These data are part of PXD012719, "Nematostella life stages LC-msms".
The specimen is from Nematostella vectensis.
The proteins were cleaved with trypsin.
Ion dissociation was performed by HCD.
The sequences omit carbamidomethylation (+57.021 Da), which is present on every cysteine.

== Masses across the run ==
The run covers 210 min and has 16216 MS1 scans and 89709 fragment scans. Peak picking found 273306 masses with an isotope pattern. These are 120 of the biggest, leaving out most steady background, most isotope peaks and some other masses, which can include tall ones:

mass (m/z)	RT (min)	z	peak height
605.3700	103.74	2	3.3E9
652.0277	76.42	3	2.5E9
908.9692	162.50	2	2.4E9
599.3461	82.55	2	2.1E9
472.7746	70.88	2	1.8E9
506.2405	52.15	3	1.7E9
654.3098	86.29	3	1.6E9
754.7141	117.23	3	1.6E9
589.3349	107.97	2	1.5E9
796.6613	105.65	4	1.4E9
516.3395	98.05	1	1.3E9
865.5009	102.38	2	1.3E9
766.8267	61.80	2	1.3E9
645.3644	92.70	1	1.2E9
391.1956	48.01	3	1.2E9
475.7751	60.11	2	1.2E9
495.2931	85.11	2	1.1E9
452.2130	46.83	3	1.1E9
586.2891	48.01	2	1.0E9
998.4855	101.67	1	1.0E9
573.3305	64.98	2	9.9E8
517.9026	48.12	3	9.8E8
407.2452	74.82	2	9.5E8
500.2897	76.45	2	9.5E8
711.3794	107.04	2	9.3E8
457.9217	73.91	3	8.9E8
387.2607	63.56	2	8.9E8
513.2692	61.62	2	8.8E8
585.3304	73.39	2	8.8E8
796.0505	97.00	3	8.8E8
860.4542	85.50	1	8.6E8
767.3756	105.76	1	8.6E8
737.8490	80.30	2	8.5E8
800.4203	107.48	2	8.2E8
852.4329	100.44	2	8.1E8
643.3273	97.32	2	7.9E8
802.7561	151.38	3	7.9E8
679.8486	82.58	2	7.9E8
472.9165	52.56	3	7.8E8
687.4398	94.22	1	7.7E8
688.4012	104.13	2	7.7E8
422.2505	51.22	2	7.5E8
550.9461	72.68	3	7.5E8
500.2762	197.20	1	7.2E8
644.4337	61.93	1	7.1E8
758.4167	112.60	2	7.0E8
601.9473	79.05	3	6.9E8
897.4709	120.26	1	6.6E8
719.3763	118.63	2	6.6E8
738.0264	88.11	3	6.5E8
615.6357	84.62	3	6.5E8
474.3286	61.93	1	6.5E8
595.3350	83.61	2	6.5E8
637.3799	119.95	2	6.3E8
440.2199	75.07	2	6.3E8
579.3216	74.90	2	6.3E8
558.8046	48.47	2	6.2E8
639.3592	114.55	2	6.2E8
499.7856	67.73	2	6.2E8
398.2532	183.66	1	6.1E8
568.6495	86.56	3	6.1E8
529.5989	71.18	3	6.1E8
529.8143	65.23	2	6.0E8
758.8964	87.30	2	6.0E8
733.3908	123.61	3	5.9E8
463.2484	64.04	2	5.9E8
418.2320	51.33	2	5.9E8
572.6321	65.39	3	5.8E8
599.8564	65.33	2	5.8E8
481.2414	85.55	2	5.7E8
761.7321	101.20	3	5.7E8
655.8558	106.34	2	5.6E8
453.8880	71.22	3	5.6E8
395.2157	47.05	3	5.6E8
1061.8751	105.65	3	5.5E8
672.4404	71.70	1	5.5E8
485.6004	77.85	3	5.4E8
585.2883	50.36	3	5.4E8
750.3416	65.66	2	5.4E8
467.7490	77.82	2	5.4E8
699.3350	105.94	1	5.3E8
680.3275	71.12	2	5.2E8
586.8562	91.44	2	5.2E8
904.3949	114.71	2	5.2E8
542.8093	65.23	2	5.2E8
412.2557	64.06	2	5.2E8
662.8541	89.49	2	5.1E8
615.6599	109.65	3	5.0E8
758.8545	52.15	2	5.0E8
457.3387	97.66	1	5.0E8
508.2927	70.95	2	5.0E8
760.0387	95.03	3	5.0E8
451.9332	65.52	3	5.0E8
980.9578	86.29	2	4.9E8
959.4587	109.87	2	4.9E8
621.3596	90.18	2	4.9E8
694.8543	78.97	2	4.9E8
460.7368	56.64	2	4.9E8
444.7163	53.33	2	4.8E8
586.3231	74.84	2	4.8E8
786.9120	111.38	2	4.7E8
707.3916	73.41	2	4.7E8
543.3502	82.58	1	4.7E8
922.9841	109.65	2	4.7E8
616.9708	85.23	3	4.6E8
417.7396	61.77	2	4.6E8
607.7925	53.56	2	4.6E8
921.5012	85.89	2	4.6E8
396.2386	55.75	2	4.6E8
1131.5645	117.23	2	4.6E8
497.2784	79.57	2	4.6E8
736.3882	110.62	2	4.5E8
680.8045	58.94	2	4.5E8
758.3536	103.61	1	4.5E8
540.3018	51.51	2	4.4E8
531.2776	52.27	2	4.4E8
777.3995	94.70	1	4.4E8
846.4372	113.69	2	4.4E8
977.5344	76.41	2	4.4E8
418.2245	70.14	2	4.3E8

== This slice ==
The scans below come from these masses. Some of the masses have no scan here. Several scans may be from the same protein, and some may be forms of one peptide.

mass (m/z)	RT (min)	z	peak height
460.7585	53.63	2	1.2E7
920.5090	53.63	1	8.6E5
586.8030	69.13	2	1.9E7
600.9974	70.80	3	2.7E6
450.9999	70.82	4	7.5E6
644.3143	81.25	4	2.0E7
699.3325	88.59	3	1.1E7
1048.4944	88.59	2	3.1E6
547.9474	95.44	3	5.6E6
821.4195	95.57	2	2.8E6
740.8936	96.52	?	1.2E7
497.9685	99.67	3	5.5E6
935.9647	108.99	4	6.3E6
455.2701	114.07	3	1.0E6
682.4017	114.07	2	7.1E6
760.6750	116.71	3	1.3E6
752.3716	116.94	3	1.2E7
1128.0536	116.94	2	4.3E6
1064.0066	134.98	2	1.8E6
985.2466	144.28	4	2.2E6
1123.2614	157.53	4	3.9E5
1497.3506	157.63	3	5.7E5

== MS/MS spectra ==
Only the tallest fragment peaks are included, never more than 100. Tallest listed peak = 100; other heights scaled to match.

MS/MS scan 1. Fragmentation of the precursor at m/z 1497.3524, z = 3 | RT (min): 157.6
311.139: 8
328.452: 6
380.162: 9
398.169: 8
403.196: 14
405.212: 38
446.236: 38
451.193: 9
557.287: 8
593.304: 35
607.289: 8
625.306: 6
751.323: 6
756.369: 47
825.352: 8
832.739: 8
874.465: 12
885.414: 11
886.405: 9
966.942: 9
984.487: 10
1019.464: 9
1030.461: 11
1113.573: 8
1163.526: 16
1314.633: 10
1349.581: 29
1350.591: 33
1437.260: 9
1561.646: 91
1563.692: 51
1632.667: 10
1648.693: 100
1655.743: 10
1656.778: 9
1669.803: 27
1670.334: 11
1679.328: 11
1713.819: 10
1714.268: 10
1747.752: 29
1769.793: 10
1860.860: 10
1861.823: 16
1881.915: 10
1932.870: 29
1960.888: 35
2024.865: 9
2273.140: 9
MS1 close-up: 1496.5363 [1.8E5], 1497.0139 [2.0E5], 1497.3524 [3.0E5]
Likeliest peptide: VYFSAGPADEDNDYIVDHTIIQYLVSPDGEFMEYFGQNK at M+3 (prob. 50%); or VYFSAGPADEDN[Deamidated]DYIVDHTIIQYLVSPDGEFMEYFGQNK at M+2 (prob. 30%); or VYFSAGPADEDNDYIVDHTIIQ[Deamidated]YLVSPDGEFMEYFGQNK at M+2 (prob. 10%)
Annotated peaks (top candidate):
311.139: int(YF)
380.162: int(YFS-18)
398.169: int(YFS)
405.212: int(IQY)
446.236: y4
593.304: y5
607.289: b6-18
625.306: b6
756.369: y6
885.414: y7
1019.464: b10-18
1163.526: y9
1349.581: y11
1350.591: y11 iso1
1561.646: y13
1648.693: y14
1747.752: y15
1860.860: y16

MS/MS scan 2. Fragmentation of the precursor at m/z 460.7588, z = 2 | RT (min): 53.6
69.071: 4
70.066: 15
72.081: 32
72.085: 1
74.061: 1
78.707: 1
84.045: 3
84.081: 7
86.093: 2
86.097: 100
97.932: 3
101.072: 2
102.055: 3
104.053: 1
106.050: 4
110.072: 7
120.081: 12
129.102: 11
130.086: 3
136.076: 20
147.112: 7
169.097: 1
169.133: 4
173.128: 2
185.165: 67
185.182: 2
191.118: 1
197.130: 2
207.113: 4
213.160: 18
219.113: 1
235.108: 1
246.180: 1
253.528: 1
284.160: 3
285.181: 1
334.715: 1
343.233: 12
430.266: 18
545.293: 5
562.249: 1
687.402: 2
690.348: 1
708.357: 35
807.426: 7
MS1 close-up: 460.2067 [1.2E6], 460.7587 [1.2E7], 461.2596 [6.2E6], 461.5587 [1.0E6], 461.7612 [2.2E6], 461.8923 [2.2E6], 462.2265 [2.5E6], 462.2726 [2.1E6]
Likeliest peptide: IVYDSPVK (prob. 99%)
Annotated peaks:
70.066: imm. P
72.081: imm. V
84.081: imm. K-17
86.097: imm. L/I
129.102: y1-18
130.086: y1-17
136.076: imm. Y
147.112: y1
169.133: int(PV-28)
185.165: a2
197.130: int(PV)
213.160: b2
246.180: y2
284.160: int(SPV)
343.233: y3
430.266: y4
545.293: y5
690.348: y6-18
708.357: y6
807.426: y7

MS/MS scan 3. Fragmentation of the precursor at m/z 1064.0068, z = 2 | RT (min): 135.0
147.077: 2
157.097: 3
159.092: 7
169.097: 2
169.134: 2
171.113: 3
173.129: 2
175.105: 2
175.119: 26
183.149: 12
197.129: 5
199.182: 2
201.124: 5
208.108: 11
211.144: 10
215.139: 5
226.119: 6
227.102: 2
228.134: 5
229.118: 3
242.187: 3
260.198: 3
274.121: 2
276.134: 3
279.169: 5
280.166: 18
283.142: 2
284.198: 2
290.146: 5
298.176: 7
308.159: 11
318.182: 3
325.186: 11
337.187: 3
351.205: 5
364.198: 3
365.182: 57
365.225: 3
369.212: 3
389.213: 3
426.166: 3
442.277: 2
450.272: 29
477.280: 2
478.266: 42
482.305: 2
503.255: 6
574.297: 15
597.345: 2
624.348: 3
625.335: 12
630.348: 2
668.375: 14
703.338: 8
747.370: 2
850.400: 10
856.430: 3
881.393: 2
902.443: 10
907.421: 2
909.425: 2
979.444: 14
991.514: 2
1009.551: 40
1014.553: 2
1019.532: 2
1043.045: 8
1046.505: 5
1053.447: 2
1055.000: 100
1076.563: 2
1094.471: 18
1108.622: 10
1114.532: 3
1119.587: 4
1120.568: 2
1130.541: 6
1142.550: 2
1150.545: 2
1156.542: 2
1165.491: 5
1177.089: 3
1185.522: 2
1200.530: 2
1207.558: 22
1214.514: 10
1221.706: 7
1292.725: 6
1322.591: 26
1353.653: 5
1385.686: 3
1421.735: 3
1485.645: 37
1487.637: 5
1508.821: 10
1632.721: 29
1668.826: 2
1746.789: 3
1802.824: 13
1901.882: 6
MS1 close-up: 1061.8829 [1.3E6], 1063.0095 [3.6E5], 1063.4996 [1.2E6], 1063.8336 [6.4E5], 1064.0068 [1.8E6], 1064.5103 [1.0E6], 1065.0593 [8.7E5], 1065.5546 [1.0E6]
Likeliest peptide: QPVGLFYDLDEFEANVDR (prob. 99%)
Annotated peaks:
157.097: int(VG)
169.134: int(PV-28)
171.113: int(GL)
175.119: y1
197.129: int(PV)
201.124: int(DL-28)
208.108: b2-18
226.119: b2
229.118: int(DL)
290.146: y2
308.159: b3-17
318.182: int(GLF)
325.186: b3
364.198: b4-18
365.182: b4-17
389.213: y3
426.166: int(FYD)
477.280: b5-18
478.266: b5-17
503.255: y4
574.297: y5
624.348: b6-18
625.335: b6-17
703.338: y6
850.400: y7
902.443: b8-18
979.444: y8
1055.000: parent-18^2+
1094.471: y9
1130.541: b10-18
1207.558: y10
1322.591: y11
1485.645: y12
1632.721: y13
1802.824: y15
1901.882: y16

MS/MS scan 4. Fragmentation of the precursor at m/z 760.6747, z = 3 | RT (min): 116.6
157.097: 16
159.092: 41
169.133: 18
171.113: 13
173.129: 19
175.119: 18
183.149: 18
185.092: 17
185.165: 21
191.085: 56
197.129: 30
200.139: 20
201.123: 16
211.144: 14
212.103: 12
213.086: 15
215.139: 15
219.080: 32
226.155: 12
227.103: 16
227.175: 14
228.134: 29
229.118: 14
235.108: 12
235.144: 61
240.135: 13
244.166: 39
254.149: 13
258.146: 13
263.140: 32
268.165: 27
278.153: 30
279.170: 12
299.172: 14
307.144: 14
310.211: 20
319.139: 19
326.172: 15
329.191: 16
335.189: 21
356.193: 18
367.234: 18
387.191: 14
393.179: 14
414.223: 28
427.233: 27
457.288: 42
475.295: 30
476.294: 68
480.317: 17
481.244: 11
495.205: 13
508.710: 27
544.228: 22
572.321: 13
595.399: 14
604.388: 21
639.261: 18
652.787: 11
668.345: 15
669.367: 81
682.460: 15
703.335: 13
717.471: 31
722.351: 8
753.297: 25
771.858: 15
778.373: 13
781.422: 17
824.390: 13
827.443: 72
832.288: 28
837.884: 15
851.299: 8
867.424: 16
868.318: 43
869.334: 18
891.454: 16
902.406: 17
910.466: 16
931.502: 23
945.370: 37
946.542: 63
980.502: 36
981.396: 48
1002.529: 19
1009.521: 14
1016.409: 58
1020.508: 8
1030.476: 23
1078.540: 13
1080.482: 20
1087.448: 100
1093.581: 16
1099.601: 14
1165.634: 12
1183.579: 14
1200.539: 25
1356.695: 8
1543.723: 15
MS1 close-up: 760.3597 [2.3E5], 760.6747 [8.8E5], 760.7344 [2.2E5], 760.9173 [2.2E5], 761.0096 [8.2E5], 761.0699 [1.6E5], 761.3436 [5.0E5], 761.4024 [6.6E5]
Likeliest peptide: [Acetyl]-MYQHDDIAALVIDNGSGMCK (prob. 99%)
Annotated peaks:
307.144: y2
495.205: y4
508.710: b8^2+
544.228: b9^2+
639.261: y6
753.297: y7
832.288: b6
851.299: y8-17
868.318: y8
945.370: b7
981.396: y9
1016.409: b8
1080.482: y10
1087.448: b9
1200.539: b10
Apparently also in the isolation window: NLQAIIDTAVNYGK [z=2] - b2 228.134, b3 356.193, y8 867.424, y9 980.502, y10 1093.581

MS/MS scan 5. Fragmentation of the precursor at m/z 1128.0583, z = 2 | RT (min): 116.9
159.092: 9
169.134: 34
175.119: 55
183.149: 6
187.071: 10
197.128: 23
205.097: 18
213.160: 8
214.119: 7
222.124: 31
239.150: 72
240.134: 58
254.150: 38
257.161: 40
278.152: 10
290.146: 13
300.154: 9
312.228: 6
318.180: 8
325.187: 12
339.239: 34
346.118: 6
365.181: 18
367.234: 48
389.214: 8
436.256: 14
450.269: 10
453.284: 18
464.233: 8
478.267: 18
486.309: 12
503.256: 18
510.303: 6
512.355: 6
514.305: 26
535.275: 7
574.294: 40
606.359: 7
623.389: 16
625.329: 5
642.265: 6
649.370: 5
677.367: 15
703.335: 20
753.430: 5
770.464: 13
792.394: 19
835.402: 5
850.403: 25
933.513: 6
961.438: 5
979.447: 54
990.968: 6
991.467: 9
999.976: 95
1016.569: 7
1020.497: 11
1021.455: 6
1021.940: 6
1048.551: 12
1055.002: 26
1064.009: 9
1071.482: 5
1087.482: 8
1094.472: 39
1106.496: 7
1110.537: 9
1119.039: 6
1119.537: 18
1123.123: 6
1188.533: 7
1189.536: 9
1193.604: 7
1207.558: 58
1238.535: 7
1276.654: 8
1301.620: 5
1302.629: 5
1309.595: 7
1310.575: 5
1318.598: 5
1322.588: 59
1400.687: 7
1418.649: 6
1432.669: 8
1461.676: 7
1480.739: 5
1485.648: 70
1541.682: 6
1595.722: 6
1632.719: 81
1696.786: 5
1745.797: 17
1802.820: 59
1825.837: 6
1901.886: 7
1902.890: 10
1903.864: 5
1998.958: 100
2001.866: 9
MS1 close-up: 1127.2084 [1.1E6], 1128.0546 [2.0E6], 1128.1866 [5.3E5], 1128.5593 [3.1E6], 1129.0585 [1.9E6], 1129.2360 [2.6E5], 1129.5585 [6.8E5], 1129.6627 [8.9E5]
Relative to scan 3, the neutral mass is about 128.10 Da heavier. The peaks in common include that scan's y8, y9, y10, y11, y12, y13, y15 and y16. Moved by the same mass: that scan's b3 to 453.284 (b4 here).
Likeliest peptide: KQPVGLFYDLDEFEANVDR (prob. 99%)
Annotated peaks:
169.134: int(PV-28)
175.119: y1
197.128: int(PV)
214.119: int(NV)
239.150: b2-18
240.134: b2-17
254.150: int(PVG)
257.161: b2
290.146: y2
318.180: int(GLF)
325.187: int(QPV)
367.234: int(PVGL)
389.214: y3
436.256: b4-17
453.284: b4
503.256: y4
510.303: b5
514.305: int(PVGLF)
574.294: y5
606.359: b6-17
623.389: b6
677.367: int(PVGLFY)
703.335: y6
753.430: b7-17
770.464: b7
850.403: y7
933.513: b8
961.438: y8-18
979.447: y8
990.968: y17-18^2+
991.467: y17-17^2+
999.976: y17^2+
1048.551: b9
1055.002: y18-18^2+
1064.009: y18^2+
1094.472: y9
1119.039: parent-18^2+
1119.537: parent-17^2+
1189.536: y10-18
1207.558: y10
1276.654: b11
1322.588: y11
1485.648: y12
1632.719: y13
1745.797: y14
1802.820: y15
1901.886: y16
1902.890: y16 iso1
1998.958: y17

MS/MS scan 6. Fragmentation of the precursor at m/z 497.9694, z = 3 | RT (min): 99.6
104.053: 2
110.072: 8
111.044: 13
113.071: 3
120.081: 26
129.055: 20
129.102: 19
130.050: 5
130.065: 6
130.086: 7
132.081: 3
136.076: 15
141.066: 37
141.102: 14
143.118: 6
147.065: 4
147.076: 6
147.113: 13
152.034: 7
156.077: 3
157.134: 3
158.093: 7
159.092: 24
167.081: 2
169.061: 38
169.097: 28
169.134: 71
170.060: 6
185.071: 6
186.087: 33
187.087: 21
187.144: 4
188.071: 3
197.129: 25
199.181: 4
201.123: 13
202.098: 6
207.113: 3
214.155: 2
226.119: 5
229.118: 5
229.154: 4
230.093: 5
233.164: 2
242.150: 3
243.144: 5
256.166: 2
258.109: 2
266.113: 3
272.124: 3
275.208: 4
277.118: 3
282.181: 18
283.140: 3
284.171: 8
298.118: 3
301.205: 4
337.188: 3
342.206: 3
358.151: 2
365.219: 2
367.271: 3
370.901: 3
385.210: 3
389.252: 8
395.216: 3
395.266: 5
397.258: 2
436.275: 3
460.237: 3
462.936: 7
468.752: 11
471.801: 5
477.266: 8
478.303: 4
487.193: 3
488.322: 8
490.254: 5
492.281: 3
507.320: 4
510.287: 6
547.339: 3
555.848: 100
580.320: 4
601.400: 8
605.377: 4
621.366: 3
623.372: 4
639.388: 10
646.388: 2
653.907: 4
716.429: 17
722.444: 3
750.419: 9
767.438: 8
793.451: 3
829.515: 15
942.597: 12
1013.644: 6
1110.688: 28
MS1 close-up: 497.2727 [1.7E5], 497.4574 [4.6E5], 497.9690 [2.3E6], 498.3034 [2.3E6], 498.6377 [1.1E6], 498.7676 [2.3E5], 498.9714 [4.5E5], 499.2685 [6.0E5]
Likeliest peptide: ANPVPALLDLVNKK (prob. 99%)
Annotated peaks:
129.102: y1-18
130.086: y1-17
147.113: y1
158.093: a2
169.061: b2-17
186.087: b2
266.113: b3-17
275.208: y2
282.181: int(PAL)
283.140: b3
301.205: y5^2+
365.219: int(PVPA)
389.252: y3
395.266: int(PALL)
436.275: y12^3+
471.801: y8^2+
478.303: int(PVPAL)
488.322: y4
507.320: y9^2+
547.339: y10-17^2+
555.848: y10^2+
601.400: y5
605.377: y11^2+
623.372: int(PALLDL)
653.907: y12^2+
716.429: y6
829.515: y7
942.597: y8
1013.644: y9
1110.688: y10

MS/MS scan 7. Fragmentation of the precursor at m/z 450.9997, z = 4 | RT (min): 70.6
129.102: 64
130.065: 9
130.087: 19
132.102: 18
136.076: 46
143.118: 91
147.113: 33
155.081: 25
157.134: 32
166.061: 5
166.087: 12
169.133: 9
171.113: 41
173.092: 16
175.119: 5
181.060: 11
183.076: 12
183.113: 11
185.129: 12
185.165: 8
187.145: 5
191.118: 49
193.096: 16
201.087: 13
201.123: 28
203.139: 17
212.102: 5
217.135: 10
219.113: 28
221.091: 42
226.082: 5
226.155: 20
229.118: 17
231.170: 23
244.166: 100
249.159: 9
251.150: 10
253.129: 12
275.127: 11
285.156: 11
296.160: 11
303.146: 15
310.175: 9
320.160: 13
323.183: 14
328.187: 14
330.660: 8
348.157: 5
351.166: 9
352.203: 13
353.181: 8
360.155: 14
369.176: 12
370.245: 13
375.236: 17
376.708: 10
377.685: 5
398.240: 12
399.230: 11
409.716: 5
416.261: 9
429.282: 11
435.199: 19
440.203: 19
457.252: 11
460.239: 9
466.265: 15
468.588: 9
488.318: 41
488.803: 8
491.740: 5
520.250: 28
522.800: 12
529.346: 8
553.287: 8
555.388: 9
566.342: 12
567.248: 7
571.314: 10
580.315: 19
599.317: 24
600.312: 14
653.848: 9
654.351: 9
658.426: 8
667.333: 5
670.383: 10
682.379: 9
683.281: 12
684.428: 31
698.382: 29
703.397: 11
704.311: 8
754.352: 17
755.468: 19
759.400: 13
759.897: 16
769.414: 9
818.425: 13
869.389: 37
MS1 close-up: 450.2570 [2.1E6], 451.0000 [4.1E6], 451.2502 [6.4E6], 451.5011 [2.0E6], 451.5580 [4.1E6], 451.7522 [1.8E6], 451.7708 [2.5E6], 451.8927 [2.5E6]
Likeliest peptide: VALGGPFDLIDHHGKPK (prob. 99%)
Annotated peaks:
129.102: y1-18
130.087: y1-17
143.118: a2
147.113: y1
171.113: b2
212.102: int(GGP)
226.155: y2-18
244.166: y2
323.183: int(HGK)
352.203: y6^2+
360.155: int(PFD)
370.245: a5
398.240: b5
409.716: y7^2+
429.282: y4
457.252: y8-18^2+
460.239: int(HHGK)
466.265: y8^2+
468.588: y12^3+
522.800: y9^2+
566.342: y5
571.314: y10-18^2+
580.315: y10^2+
653.848: y11^2+
654.351: y11^2+ iso1
703.397: y6
759.400: y14^2+
759.897: y14^2+ iso1
818.425: y7

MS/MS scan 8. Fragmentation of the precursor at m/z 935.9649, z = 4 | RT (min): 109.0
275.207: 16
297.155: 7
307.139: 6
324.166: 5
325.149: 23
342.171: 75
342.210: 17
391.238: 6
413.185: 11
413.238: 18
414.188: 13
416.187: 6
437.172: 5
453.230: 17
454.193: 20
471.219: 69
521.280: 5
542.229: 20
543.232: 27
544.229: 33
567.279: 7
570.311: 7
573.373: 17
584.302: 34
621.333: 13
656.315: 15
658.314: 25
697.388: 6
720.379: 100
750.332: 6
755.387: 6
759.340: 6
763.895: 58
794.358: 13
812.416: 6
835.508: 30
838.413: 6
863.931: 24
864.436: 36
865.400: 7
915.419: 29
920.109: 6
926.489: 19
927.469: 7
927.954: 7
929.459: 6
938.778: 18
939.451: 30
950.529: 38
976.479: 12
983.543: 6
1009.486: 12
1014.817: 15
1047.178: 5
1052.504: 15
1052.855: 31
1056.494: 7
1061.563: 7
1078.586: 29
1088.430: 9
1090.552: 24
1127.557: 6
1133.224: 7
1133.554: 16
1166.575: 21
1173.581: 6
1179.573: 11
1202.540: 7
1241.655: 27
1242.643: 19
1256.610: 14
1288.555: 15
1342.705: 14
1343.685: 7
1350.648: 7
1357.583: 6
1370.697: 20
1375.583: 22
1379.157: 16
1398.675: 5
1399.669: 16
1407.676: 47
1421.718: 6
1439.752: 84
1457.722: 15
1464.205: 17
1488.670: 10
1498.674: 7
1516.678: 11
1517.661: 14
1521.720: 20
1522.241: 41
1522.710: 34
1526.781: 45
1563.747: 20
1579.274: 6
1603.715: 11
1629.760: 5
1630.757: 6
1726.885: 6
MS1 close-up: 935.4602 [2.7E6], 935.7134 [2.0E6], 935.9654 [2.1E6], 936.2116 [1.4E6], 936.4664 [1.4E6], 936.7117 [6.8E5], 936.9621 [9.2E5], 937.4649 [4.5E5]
Likeliest peptide: NQVEIIDIGGGMGVNREDDSISPTYQDYVNALKK at M+2 (prob. 99%)
Annotated peaks:
275.207: y2
324.166: b3-18
325.149: b3-17
342.171: b3
454.193: b4-17
471.219: b4
567.279: b5-17
573.373: y5
584.302: b5
621.333: y10^2+
697.388: b6
720.379: y12^2+
755.387: y13-17^2+
763.895: y13^2+
812.416: b7
835.508: y7
938.778: y26^3+
950.529: y8
976.479: y27^3+
1014.817: y28^3+
1052.504: y29^3+
1061.563: y9-17
1078.586: y9
1133.224: y31^3+
1133.554: y31^3+ iso1
1241.655: y10
1256.610: y22^2+
1342.705: y11
1350.648: y24^2+
1379.157: y25^2+
1398.675: y26-18^2+
1407.676: y26^2+
1421.718: y12-18
1439.752: y12
1464.205: y27^2+
1521.720: y28^2+
1526.781: y13
1726.885: y15

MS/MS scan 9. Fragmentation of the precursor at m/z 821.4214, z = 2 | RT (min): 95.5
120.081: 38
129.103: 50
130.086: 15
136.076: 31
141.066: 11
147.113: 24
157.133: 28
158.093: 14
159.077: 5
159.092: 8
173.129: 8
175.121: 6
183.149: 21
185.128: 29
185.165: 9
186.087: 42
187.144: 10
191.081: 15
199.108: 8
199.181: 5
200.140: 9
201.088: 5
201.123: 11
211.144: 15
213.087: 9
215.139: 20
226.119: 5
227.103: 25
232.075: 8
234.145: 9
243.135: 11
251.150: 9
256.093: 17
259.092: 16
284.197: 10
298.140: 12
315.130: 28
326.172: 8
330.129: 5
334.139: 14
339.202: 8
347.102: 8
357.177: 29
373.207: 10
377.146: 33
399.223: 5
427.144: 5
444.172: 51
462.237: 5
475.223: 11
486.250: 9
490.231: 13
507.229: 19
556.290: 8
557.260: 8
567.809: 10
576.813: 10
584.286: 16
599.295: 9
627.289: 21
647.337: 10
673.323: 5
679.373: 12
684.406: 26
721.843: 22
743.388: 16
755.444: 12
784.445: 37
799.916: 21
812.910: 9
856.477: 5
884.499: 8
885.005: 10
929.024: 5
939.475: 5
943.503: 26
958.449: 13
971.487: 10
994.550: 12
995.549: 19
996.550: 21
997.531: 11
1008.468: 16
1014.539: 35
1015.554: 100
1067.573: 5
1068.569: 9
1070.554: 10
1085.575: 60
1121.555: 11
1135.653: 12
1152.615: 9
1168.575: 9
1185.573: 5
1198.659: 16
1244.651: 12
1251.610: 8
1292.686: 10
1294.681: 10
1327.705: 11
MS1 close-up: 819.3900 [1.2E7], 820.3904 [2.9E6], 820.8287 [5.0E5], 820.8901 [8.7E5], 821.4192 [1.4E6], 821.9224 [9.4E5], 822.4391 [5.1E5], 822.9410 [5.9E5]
Likeliest peptide: NAEEIAASITNHMLK (prob. 99%)
Annotated peaks:
129.103: y1-18
130.086: y1-17
147.113: y1
158.093: a2
186.087: b2
315.130: b3
330.129: int(AEE)
373.207: int(ASIT)
427.144: b4-17
444.172: b4
557.260: b5
743.388: y6
812.910: parent-17^2+
856.477: y7
943.503: y8
1014.539: y9
1067.573: y10-18
1085.575: y10
1198.659: y11
1327.705: y12

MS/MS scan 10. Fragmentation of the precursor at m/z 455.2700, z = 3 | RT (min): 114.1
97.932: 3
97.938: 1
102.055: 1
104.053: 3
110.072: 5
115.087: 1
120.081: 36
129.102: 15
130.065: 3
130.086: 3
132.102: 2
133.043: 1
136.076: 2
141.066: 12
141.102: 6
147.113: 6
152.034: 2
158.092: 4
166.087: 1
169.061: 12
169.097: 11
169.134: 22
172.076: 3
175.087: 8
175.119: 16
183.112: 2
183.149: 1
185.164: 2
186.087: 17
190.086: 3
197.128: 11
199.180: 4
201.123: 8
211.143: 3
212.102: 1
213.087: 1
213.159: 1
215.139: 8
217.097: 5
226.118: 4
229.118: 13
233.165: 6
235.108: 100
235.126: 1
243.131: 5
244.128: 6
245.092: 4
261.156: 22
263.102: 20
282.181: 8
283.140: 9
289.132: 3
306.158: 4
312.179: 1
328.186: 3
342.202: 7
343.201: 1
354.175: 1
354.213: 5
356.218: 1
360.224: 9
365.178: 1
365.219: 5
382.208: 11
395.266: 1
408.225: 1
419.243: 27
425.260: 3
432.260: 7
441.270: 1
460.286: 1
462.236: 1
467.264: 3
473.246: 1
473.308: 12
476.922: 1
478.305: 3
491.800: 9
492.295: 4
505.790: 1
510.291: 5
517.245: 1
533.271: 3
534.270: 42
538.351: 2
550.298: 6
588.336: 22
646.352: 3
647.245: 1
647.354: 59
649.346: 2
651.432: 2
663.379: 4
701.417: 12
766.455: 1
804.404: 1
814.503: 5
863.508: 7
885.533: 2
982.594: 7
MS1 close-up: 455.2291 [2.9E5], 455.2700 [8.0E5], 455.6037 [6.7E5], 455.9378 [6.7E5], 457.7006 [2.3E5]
Against scan 6, the neutral mass is about 128.10 Da lighter. Recurring here: that scan's b2, b3 and y1. Moved by the same mass: that scan's y3 to 261.156 (y2 here), y4 to 360.224 (y3 here), y5 to 473.308 (y4 here), y6 to 588.336 (y5 here), y7 to 701.417 (y6 here).
Likeliest peptide: ANPVPALLDLVNK (prob. 99%)
Annotated peaks:
129.102: y1-18
130.086: y1-17
147.113: y1
158.092: a2
169.061: b2-17
186.087: b2
244.128: y2-17
261.156: y2
282.181: int(PAL)
283.140: b3
328.186: int(DLV)
342.202: int(LLD)
343.201: y3-17
354.213: a4
360.224: y3
365.178: b4-17
365.219: int(PVPA)
382.208: b4
395.266: int(PALL)
408.225: int(NPVP)
441.270: int(LDLV)
462.236: b5-17
473.308: y4
478.305: int(PVPAL)
491.800: y9^2+
510.291: int(PALLD)
533.271: b6-17
550.298: b6
588.336: y5
646.352: b7-17
663.379: b7
701.417: y6
814.503: y7
885.533: y8
982.594: y9

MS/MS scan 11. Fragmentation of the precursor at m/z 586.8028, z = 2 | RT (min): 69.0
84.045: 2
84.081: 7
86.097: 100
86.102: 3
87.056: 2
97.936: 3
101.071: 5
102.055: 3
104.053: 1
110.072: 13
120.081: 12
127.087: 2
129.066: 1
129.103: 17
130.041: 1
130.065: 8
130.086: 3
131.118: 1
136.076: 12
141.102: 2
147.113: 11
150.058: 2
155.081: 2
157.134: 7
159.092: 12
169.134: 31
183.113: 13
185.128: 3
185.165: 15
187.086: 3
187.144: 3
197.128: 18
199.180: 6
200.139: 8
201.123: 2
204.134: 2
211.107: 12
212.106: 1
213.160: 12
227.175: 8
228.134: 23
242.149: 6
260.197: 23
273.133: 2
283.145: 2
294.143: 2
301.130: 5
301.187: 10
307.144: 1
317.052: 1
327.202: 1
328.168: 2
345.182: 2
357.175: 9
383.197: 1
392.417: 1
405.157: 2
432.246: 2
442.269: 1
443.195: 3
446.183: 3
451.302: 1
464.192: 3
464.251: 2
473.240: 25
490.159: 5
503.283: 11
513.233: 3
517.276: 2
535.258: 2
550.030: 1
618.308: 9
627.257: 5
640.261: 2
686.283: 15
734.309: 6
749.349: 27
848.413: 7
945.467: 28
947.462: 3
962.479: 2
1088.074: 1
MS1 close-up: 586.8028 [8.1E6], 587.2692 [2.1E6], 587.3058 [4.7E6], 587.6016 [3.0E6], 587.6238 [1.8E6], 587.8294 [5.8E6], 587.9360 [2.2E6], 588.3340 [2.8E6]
Likeliest peptide: INPVMDAGDIK (prob. 99%)
Annotated peaks:
84.081: imm. K-17
86.097: imm. L/I
87.056: imm. N
101.071: int(AG-28)
104.053: imm. M
129.066: int(AG)
129.103: y1-18
130.086: y1-17
147.113: y1
169.134: int(PV-28)
197.128: int(PV)
200.139: a2
211.107: b2-17
228.134: b2
260.197: y2
328.168: int(PVM)
357.175: int(AGDI)
432.246: y4
443.195: int(PVMD)
473.240: y9^2+
503.283: y5
618.308: y6
749.349: y7
848.413: y8
945.467: y9

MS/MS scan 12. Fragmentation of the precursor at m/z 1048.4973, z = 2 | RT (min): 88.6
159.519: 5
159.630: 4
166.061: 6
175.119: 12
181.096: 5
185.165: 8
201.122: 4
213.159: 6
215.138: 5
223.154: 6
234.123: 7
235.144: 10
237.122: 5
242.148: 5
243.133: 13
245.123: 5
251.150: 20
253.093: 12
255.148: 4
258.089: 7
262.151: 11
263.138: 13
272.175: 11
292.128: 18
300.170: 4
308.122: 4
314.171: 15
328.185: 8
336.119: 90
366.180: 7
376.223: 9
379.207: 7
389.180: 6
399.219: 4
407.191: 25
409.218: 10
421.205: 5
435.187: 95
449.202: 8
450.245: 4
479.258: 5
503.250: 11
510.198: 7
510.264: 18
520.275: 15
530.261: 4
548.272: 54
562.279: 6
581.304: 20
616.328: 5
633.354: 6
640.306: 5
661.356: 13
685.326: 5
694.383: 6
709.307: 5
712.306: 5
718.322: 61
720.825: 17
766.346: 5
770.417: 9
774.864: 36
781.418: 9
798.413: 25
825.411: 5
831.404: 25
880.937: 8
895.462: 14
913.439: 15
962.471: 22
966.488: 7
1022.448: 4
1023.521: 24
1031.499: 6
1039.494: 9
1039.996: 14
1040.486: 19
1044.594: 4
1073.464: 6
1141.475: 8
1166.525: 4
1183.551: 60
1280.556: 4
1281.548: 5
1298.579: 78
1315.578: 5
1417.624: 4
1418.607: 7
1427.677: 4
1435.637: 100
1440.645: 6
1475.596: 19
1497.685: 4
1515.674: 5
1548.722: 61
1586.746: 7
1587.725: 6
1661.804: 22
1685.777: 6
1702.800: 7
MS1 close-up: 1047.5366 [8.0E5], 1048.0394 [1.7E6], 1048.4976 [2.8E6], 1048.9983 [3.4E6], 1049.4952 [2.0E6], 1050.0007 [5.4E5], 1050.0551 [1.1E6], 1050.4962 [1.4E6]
Likeliest peptide: GDYVILHDCGANSLATFSR (prob. 99%)
Annotated peaks:
175.119: y1
185.165: int(VI-28)
201.122: int(SL)
213.159: int(VI)
223.154: int(LH-28)
235.144: int(YV-28)
245.123: y2-17
251.150: int(LH)
253.093: int(HD)
262.151: y2
263.138: int(YV)
308.122: a3
336.119: b3
366.180: int(LHD)
376.223: int(YVI)
407.191: a4
409.218: y3
435.187: b4
479.258: int(ILHD)
510.264: y4
520.275: a5
530.261: b5-18
548.272: b5
581.304: y5
661.356: b6
694.383: y6
718.322: y13^2+
766.346: y14-17^2+
770.417: a7
774.864: y14^2+
781.418: y7
798.413: b7
831.404: y15^2+
880.937: y16^2+
895.462: y8
913.439: b8
962.471: y17^2+
1023.521: y10
1039.494: parent-18^2+
1039.996: parent-18^2+ iso1
1073.464: b9
1166.525: y11-17
1183.551: y11
1280.556: y12-18
1281.548: y12-17
1298.579: y12
1315.578: b12
1417.624: y13-18
1418.607: y13-17
1435.637: y13
1497.685: b14-18
1515.674: b14
1548.722: y14
1661.804: y15

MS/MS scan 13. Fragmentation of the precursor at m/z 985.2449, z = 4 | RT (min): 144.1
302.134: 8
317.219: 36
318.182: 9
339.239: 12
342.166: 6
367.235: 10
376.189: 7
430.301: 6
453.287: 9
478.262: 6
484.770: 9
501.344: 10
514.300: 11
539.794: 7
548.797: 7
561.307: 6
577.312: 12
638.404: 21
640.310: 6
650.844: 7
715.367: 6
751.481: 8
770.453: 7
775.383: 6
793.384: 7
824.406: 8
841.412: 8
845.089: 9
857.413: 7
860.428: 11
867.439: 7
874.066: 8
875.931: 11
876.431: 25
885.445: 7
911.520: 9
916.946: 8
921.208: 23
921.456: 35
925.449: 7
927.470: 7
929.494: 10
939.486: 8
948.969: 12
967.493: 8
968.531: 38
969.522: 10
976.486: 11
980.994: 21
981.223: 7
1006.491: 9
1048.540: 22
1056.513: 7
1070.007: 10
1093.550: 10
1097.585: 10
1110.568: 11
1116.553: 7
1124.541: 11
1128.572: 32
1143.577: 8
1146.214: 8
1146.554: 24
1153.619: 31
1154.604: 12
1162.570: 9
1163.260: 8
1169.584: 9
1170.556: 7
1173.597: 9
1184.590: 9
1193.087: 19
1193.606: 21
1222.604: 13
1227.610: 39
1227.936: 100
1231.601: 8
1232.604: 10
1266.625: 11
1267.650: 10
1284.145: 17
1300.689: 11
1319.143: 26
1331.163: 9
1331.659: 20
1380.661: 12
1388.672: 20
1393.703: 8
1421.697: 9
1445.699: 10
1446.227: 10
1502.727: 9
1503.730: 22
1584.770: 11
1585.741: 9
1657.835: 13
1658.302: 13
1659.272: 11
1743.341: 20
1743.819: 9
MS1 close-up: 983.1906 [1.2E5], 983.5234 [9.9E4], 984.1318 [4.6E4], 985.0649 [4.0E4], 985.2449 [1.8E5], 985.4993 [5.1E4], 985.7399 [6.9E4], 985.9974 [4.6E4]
Likeliest peptide: KQPVGLFYDLDEFEANVDRVTEAFGQGCLHAIAVK at M+1 (prob. 65%); or KQPVGLFYDLDEFEAN[Deamidated]VDRVTEAFGQGCLHAIAVK (prob. 20%)
Annotated peaks (top candidate):
302.134: int(TEA)
317.219: y3
318.182: int(GLF)
367.235: int(PVGL)
430.301: y4
453.287: b4
484.770: y9^2+
501.344: y5
514.300: int(PVGLF)
548.797: y10^2+
577.312: y11^2+
638.404: y6
650.844: y12^2+
751.481: y7
770.453: b7
841.412: b14^2+
911.520: y8
925.449: b16-17^2+
968.531: y9
1048.540: b9
1056.513: y28^3+
1128.572: y21^2+
1146.214: b30^3+
1146.554: b30^3+ iso1
1153.619: y11
1184.590: y22-17^2+
1193.087: y22^2+
1227.610: y33^3+
1227.936: y33^3+ iso1
1266.625: y23^2+
1300.689: y12
1319.143: b23^2+
1331.163: y24^2+
1331.659: y24^2+ iso1
1388.672: y25^2+
1502.727: y27^2+
1584.770: y15-17

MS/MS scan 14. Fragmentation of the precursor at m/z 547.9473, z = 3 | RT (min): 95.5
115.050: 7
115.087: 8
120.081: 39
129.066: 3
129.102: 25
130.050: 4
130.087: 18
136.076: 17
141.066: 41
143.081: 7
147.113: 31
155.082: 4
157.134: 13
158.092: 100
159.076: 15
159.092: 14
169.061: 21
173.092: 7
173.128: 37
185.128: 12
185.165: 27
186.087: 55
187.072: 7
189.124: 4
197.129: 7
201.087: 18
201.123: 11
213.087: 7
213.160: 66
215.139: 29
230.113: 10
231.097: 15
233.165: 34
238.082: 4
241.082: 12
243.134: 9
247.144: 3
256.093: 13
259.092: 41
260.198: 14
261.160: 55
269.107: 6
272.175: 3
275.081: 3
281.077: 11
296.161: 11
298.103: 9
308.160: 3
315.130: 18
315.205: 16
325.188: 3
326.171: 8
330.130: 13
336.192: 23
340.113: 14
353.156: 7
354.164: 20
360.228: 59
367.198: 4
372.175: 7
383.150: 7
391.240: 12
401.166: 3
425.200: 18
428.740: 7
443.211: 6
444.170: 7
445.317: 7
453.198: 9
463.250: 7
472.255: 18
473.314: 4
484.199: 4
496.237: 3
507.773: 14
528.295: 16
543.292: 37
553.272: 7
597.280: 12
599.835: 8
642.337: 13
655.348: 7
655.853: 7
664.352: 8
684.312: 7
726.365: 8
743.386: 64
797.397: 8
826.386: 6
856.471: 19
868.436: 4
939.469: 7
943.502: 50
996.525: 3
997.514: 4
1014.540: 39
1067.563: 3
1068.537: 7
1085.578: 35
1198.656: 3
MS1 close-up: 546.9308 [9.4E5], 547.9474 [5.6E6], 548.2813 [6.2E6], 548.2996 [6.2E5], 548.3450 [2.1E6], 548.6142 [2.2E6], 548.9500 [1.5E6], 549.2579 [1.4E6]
Same neutral mass as scan 9, in a different charge state and at about the same time. Recurring here: scan 9's b4, y1, y6, y7, y8, y9, y10 and y11.
Likeliest peptide: NAEEIAASITNHMLK (prob. 99%)
Annotated peaks:
115.087: int(AA-28)
129.102: y1-18
130.087: y1-17
141.066: int(AS-18)
143.081: int(AA)
147.113: y1
157.134: int(IA-28)
158.092: a2
159.076: int(AS)
169.061: b2-17
173.092: int(AE-28)
173.128: int(SI-28)
185.128: int(IA)
186.087: b2
197.129: int(IT-18)
201.087: int(AE)
201.123: int(SI)
215.139: int(IT)
230.113: int(AAS)
231.097: int(EE-28)
241.082: int(EE-18)
243.134: int(EI)
259.092: int(EE)
260.198: y2
269.107: int(HM)
298.103: b3-17
315.130: b3
330.130: int(AEE)
353.156: int(TNH)
354.164: int(EEI-18)
372.175: int(EEI)
383.150: int(NHM)
391.240: y3
428.740: y7^2+
443.211: int(AEEI)
444.170: b4
463.250: y8-18^2+
472.255: y8^2+
484.199: int(TNHM)
496.237: int(NHML)
507.773: y9^2+
528.295: y4
543.292: y10^2+
599.835: y11^2+
642.337: y5
655.348: y12-18^2+
655.853: y12-18^2+ iso1
664.352: y12^2+
726.365: y6-17
743.386: y6
856.471: y7
943.502: y8
996.525: y9-18
997.514: y9-17
1014.540: y9
1067.563: y10-18
1085.578: y10
1198.656: y11

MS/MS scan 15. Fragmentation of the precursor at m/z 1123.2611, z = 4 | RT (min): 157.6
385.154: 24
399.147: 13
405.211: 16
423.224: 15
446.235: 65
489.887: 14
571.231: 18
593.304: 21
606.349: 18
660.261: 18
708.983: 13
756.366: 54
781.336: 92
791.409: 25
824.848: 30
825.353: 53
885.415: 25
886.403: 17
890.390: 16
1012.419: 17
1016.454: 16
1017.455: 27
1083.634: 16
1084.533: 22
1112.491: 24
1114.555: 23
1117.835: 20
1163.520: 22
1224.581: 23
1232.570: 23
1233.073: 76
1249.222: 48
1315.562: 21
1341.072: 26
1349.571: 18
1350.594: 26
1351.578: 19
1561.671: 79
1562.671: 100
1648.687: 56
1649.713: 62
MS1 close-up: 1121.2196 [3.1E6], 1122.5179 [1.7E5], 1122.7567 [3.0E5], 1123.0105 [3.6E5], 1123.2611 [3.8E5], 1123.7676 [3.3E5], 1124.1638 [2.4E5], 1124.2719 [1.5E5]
Likeliest peptide: VYFSAGPADEDN[Deamidated]DYIVDHTIIQYLVSPDGEFMEYFGQNK at M+2 (prob. 80%); or VYFSAGPADEDNDYIVDHTIIQYLVSPDGEFMEYFGQNK at M+3 (prob. 10%)
Annotated peaks (top candidate):
405.211: int(IQY)
446.235: y4
593.304: y5
756.366: y6
781.336: y13^2+
824.848: y14^2+
825.353: y14^2+ iso1
885.415: y7
890.390: b9-18
1016.454: y8
1017.455: y8 iso1
1112.491: b20^2+
1163.520: y9
1232.570: y31^3+
1233.073: b22^2+
1349.571: y11
1561.671: y13
1562.671: y13 iso1
1648.687: y14

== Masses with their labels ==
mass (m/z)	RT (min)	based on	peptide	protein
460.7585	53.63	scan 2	IVYDSPVK	Orn/DAP/Arg decarboxylase 2 N-terminal domain-containing protein (A7SHW6)
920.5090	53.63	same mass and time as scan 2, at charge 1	IVYDSPVK	Orn/DAP/Arg decarboxylase 2 N-terminal domain-containing protein (A7SHW6)
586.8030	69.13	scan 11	INPVMDAGDIK	Orn/DAP/Arg decarboxylase 2 N-terminal domain-containing protein (A7SHW6)
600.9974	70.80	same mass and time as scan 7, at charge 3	VALGGPFDLIDHHGKPK	Uncharacterized protein (A7REY8)
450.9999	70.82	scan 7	VALGGPFDLIDHHGKPK	Uncharacterized protein (A7REY8)
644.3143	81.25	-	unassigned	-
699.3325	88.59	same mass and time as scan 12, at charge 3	GDYVILHDCGANSLATFSR	Orn/DAP/Arg decarboxylase 2 N-terminal domain-containing protein (A7SHW6)
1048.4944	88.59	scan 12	GDYVILHDCGANSLATFSR	Orn/DAP/Arg decarboxylase 2 N-terminal domain-containing protein (A7SHW6)
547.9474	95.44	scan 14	NAEEIAASITNHMLK	Uncharacterized protein (A7REY8)
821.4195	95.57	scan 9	NAEEIAASITNHMLK	Uncharacterized protein (A7REY8)
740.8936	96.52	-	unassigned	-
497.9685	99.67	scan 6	ANPVPALLDLVNKK	Orn/DAP/Arg decarboxylase 2 N-terminal domain-containing protein (A7SHW6)
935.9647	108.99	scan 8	NQVEIIDIGGGMGVNREDDSISPTYQDYVNALKK at M+2	Orn/DAP/Arg decarboxylase 2 N-terminal domain-containing protein (A7SHW6)
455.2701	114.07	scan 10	ANPVPALLDLVNK	Orn/DAP/Arg decarboxylase 2 N-terminal domain-containing protein (A7SHW6)
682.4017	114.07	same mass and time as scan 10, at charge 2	ANPVPALLDLVNK	Orn/DAP/Arg decarboxylase 2 N-terminal domain-containing protein (A7SHW6)
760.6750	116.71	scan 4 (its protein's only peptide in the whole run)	[Acetyl]-MYQHDDIAALVIDNGSGMCK	Actin (A7SJK6) (rests on one peptide)
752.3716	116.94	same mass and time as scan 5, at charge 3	KQPVGLFYDLDEFEANVDR	Orn/DAP/Arg decarboxylase 2 N-terminal domain-containing protein (A7SHW6)
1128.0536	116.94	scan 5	KQPVGLFYDLDEFEANVDR	Orn/DAP/Arg decarboxylase 2 N-terminal domain-containing protein (A7SHW6)
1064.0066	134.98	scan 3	QPVGLFYDLDEFEANVDR	Orn/DAP/Arg decarboxylase 2 N-terminal domain-containing protein (A7SHW6)
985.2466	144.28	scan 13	KQPVGLFYDLDEFEANVDRVTEAFGQGCLHAIAVK at M+1 (modification uncertain)	Orn/DAP/Arg decarboxylase 2 N-terminal domain-containing protein (A7SHW6)
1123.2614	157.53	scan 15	VYFSAGPADEDN[Deamidated]DYIVDHTIIQYLVSPDGEFMEYFGQNK at M+2 (uncertain)	Uncharacterized protein (A7REY8)
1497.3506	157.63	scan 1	VYFSAGPADEDNDYIVDHTIIQYLVSPDGEFMEYFGQNK at M+3 (uncertain)	Uncharacterized protein (A7REY8)

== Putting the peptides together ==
- Scans 1, 7, 9, 14 and 15: 3 peptides of Uncharacterized protein (NEMVEDRAFT_v1g79458, A7REY8). These scans cover residues 44-60 and 153-206 of its 211 residues.
- Scans 2, 3, 5, 6, 8, 10, 11, 12 and 13: 9 peptides of Orn/DAP/Arg decarboxylase 2 N-terminal domain-containing protein (NEMVEDRAFT_v1g237274, A7SHW6). These scans cover residues 32-80, 105-112, 156-166, 237-270 and 385-403 of its 446 residues.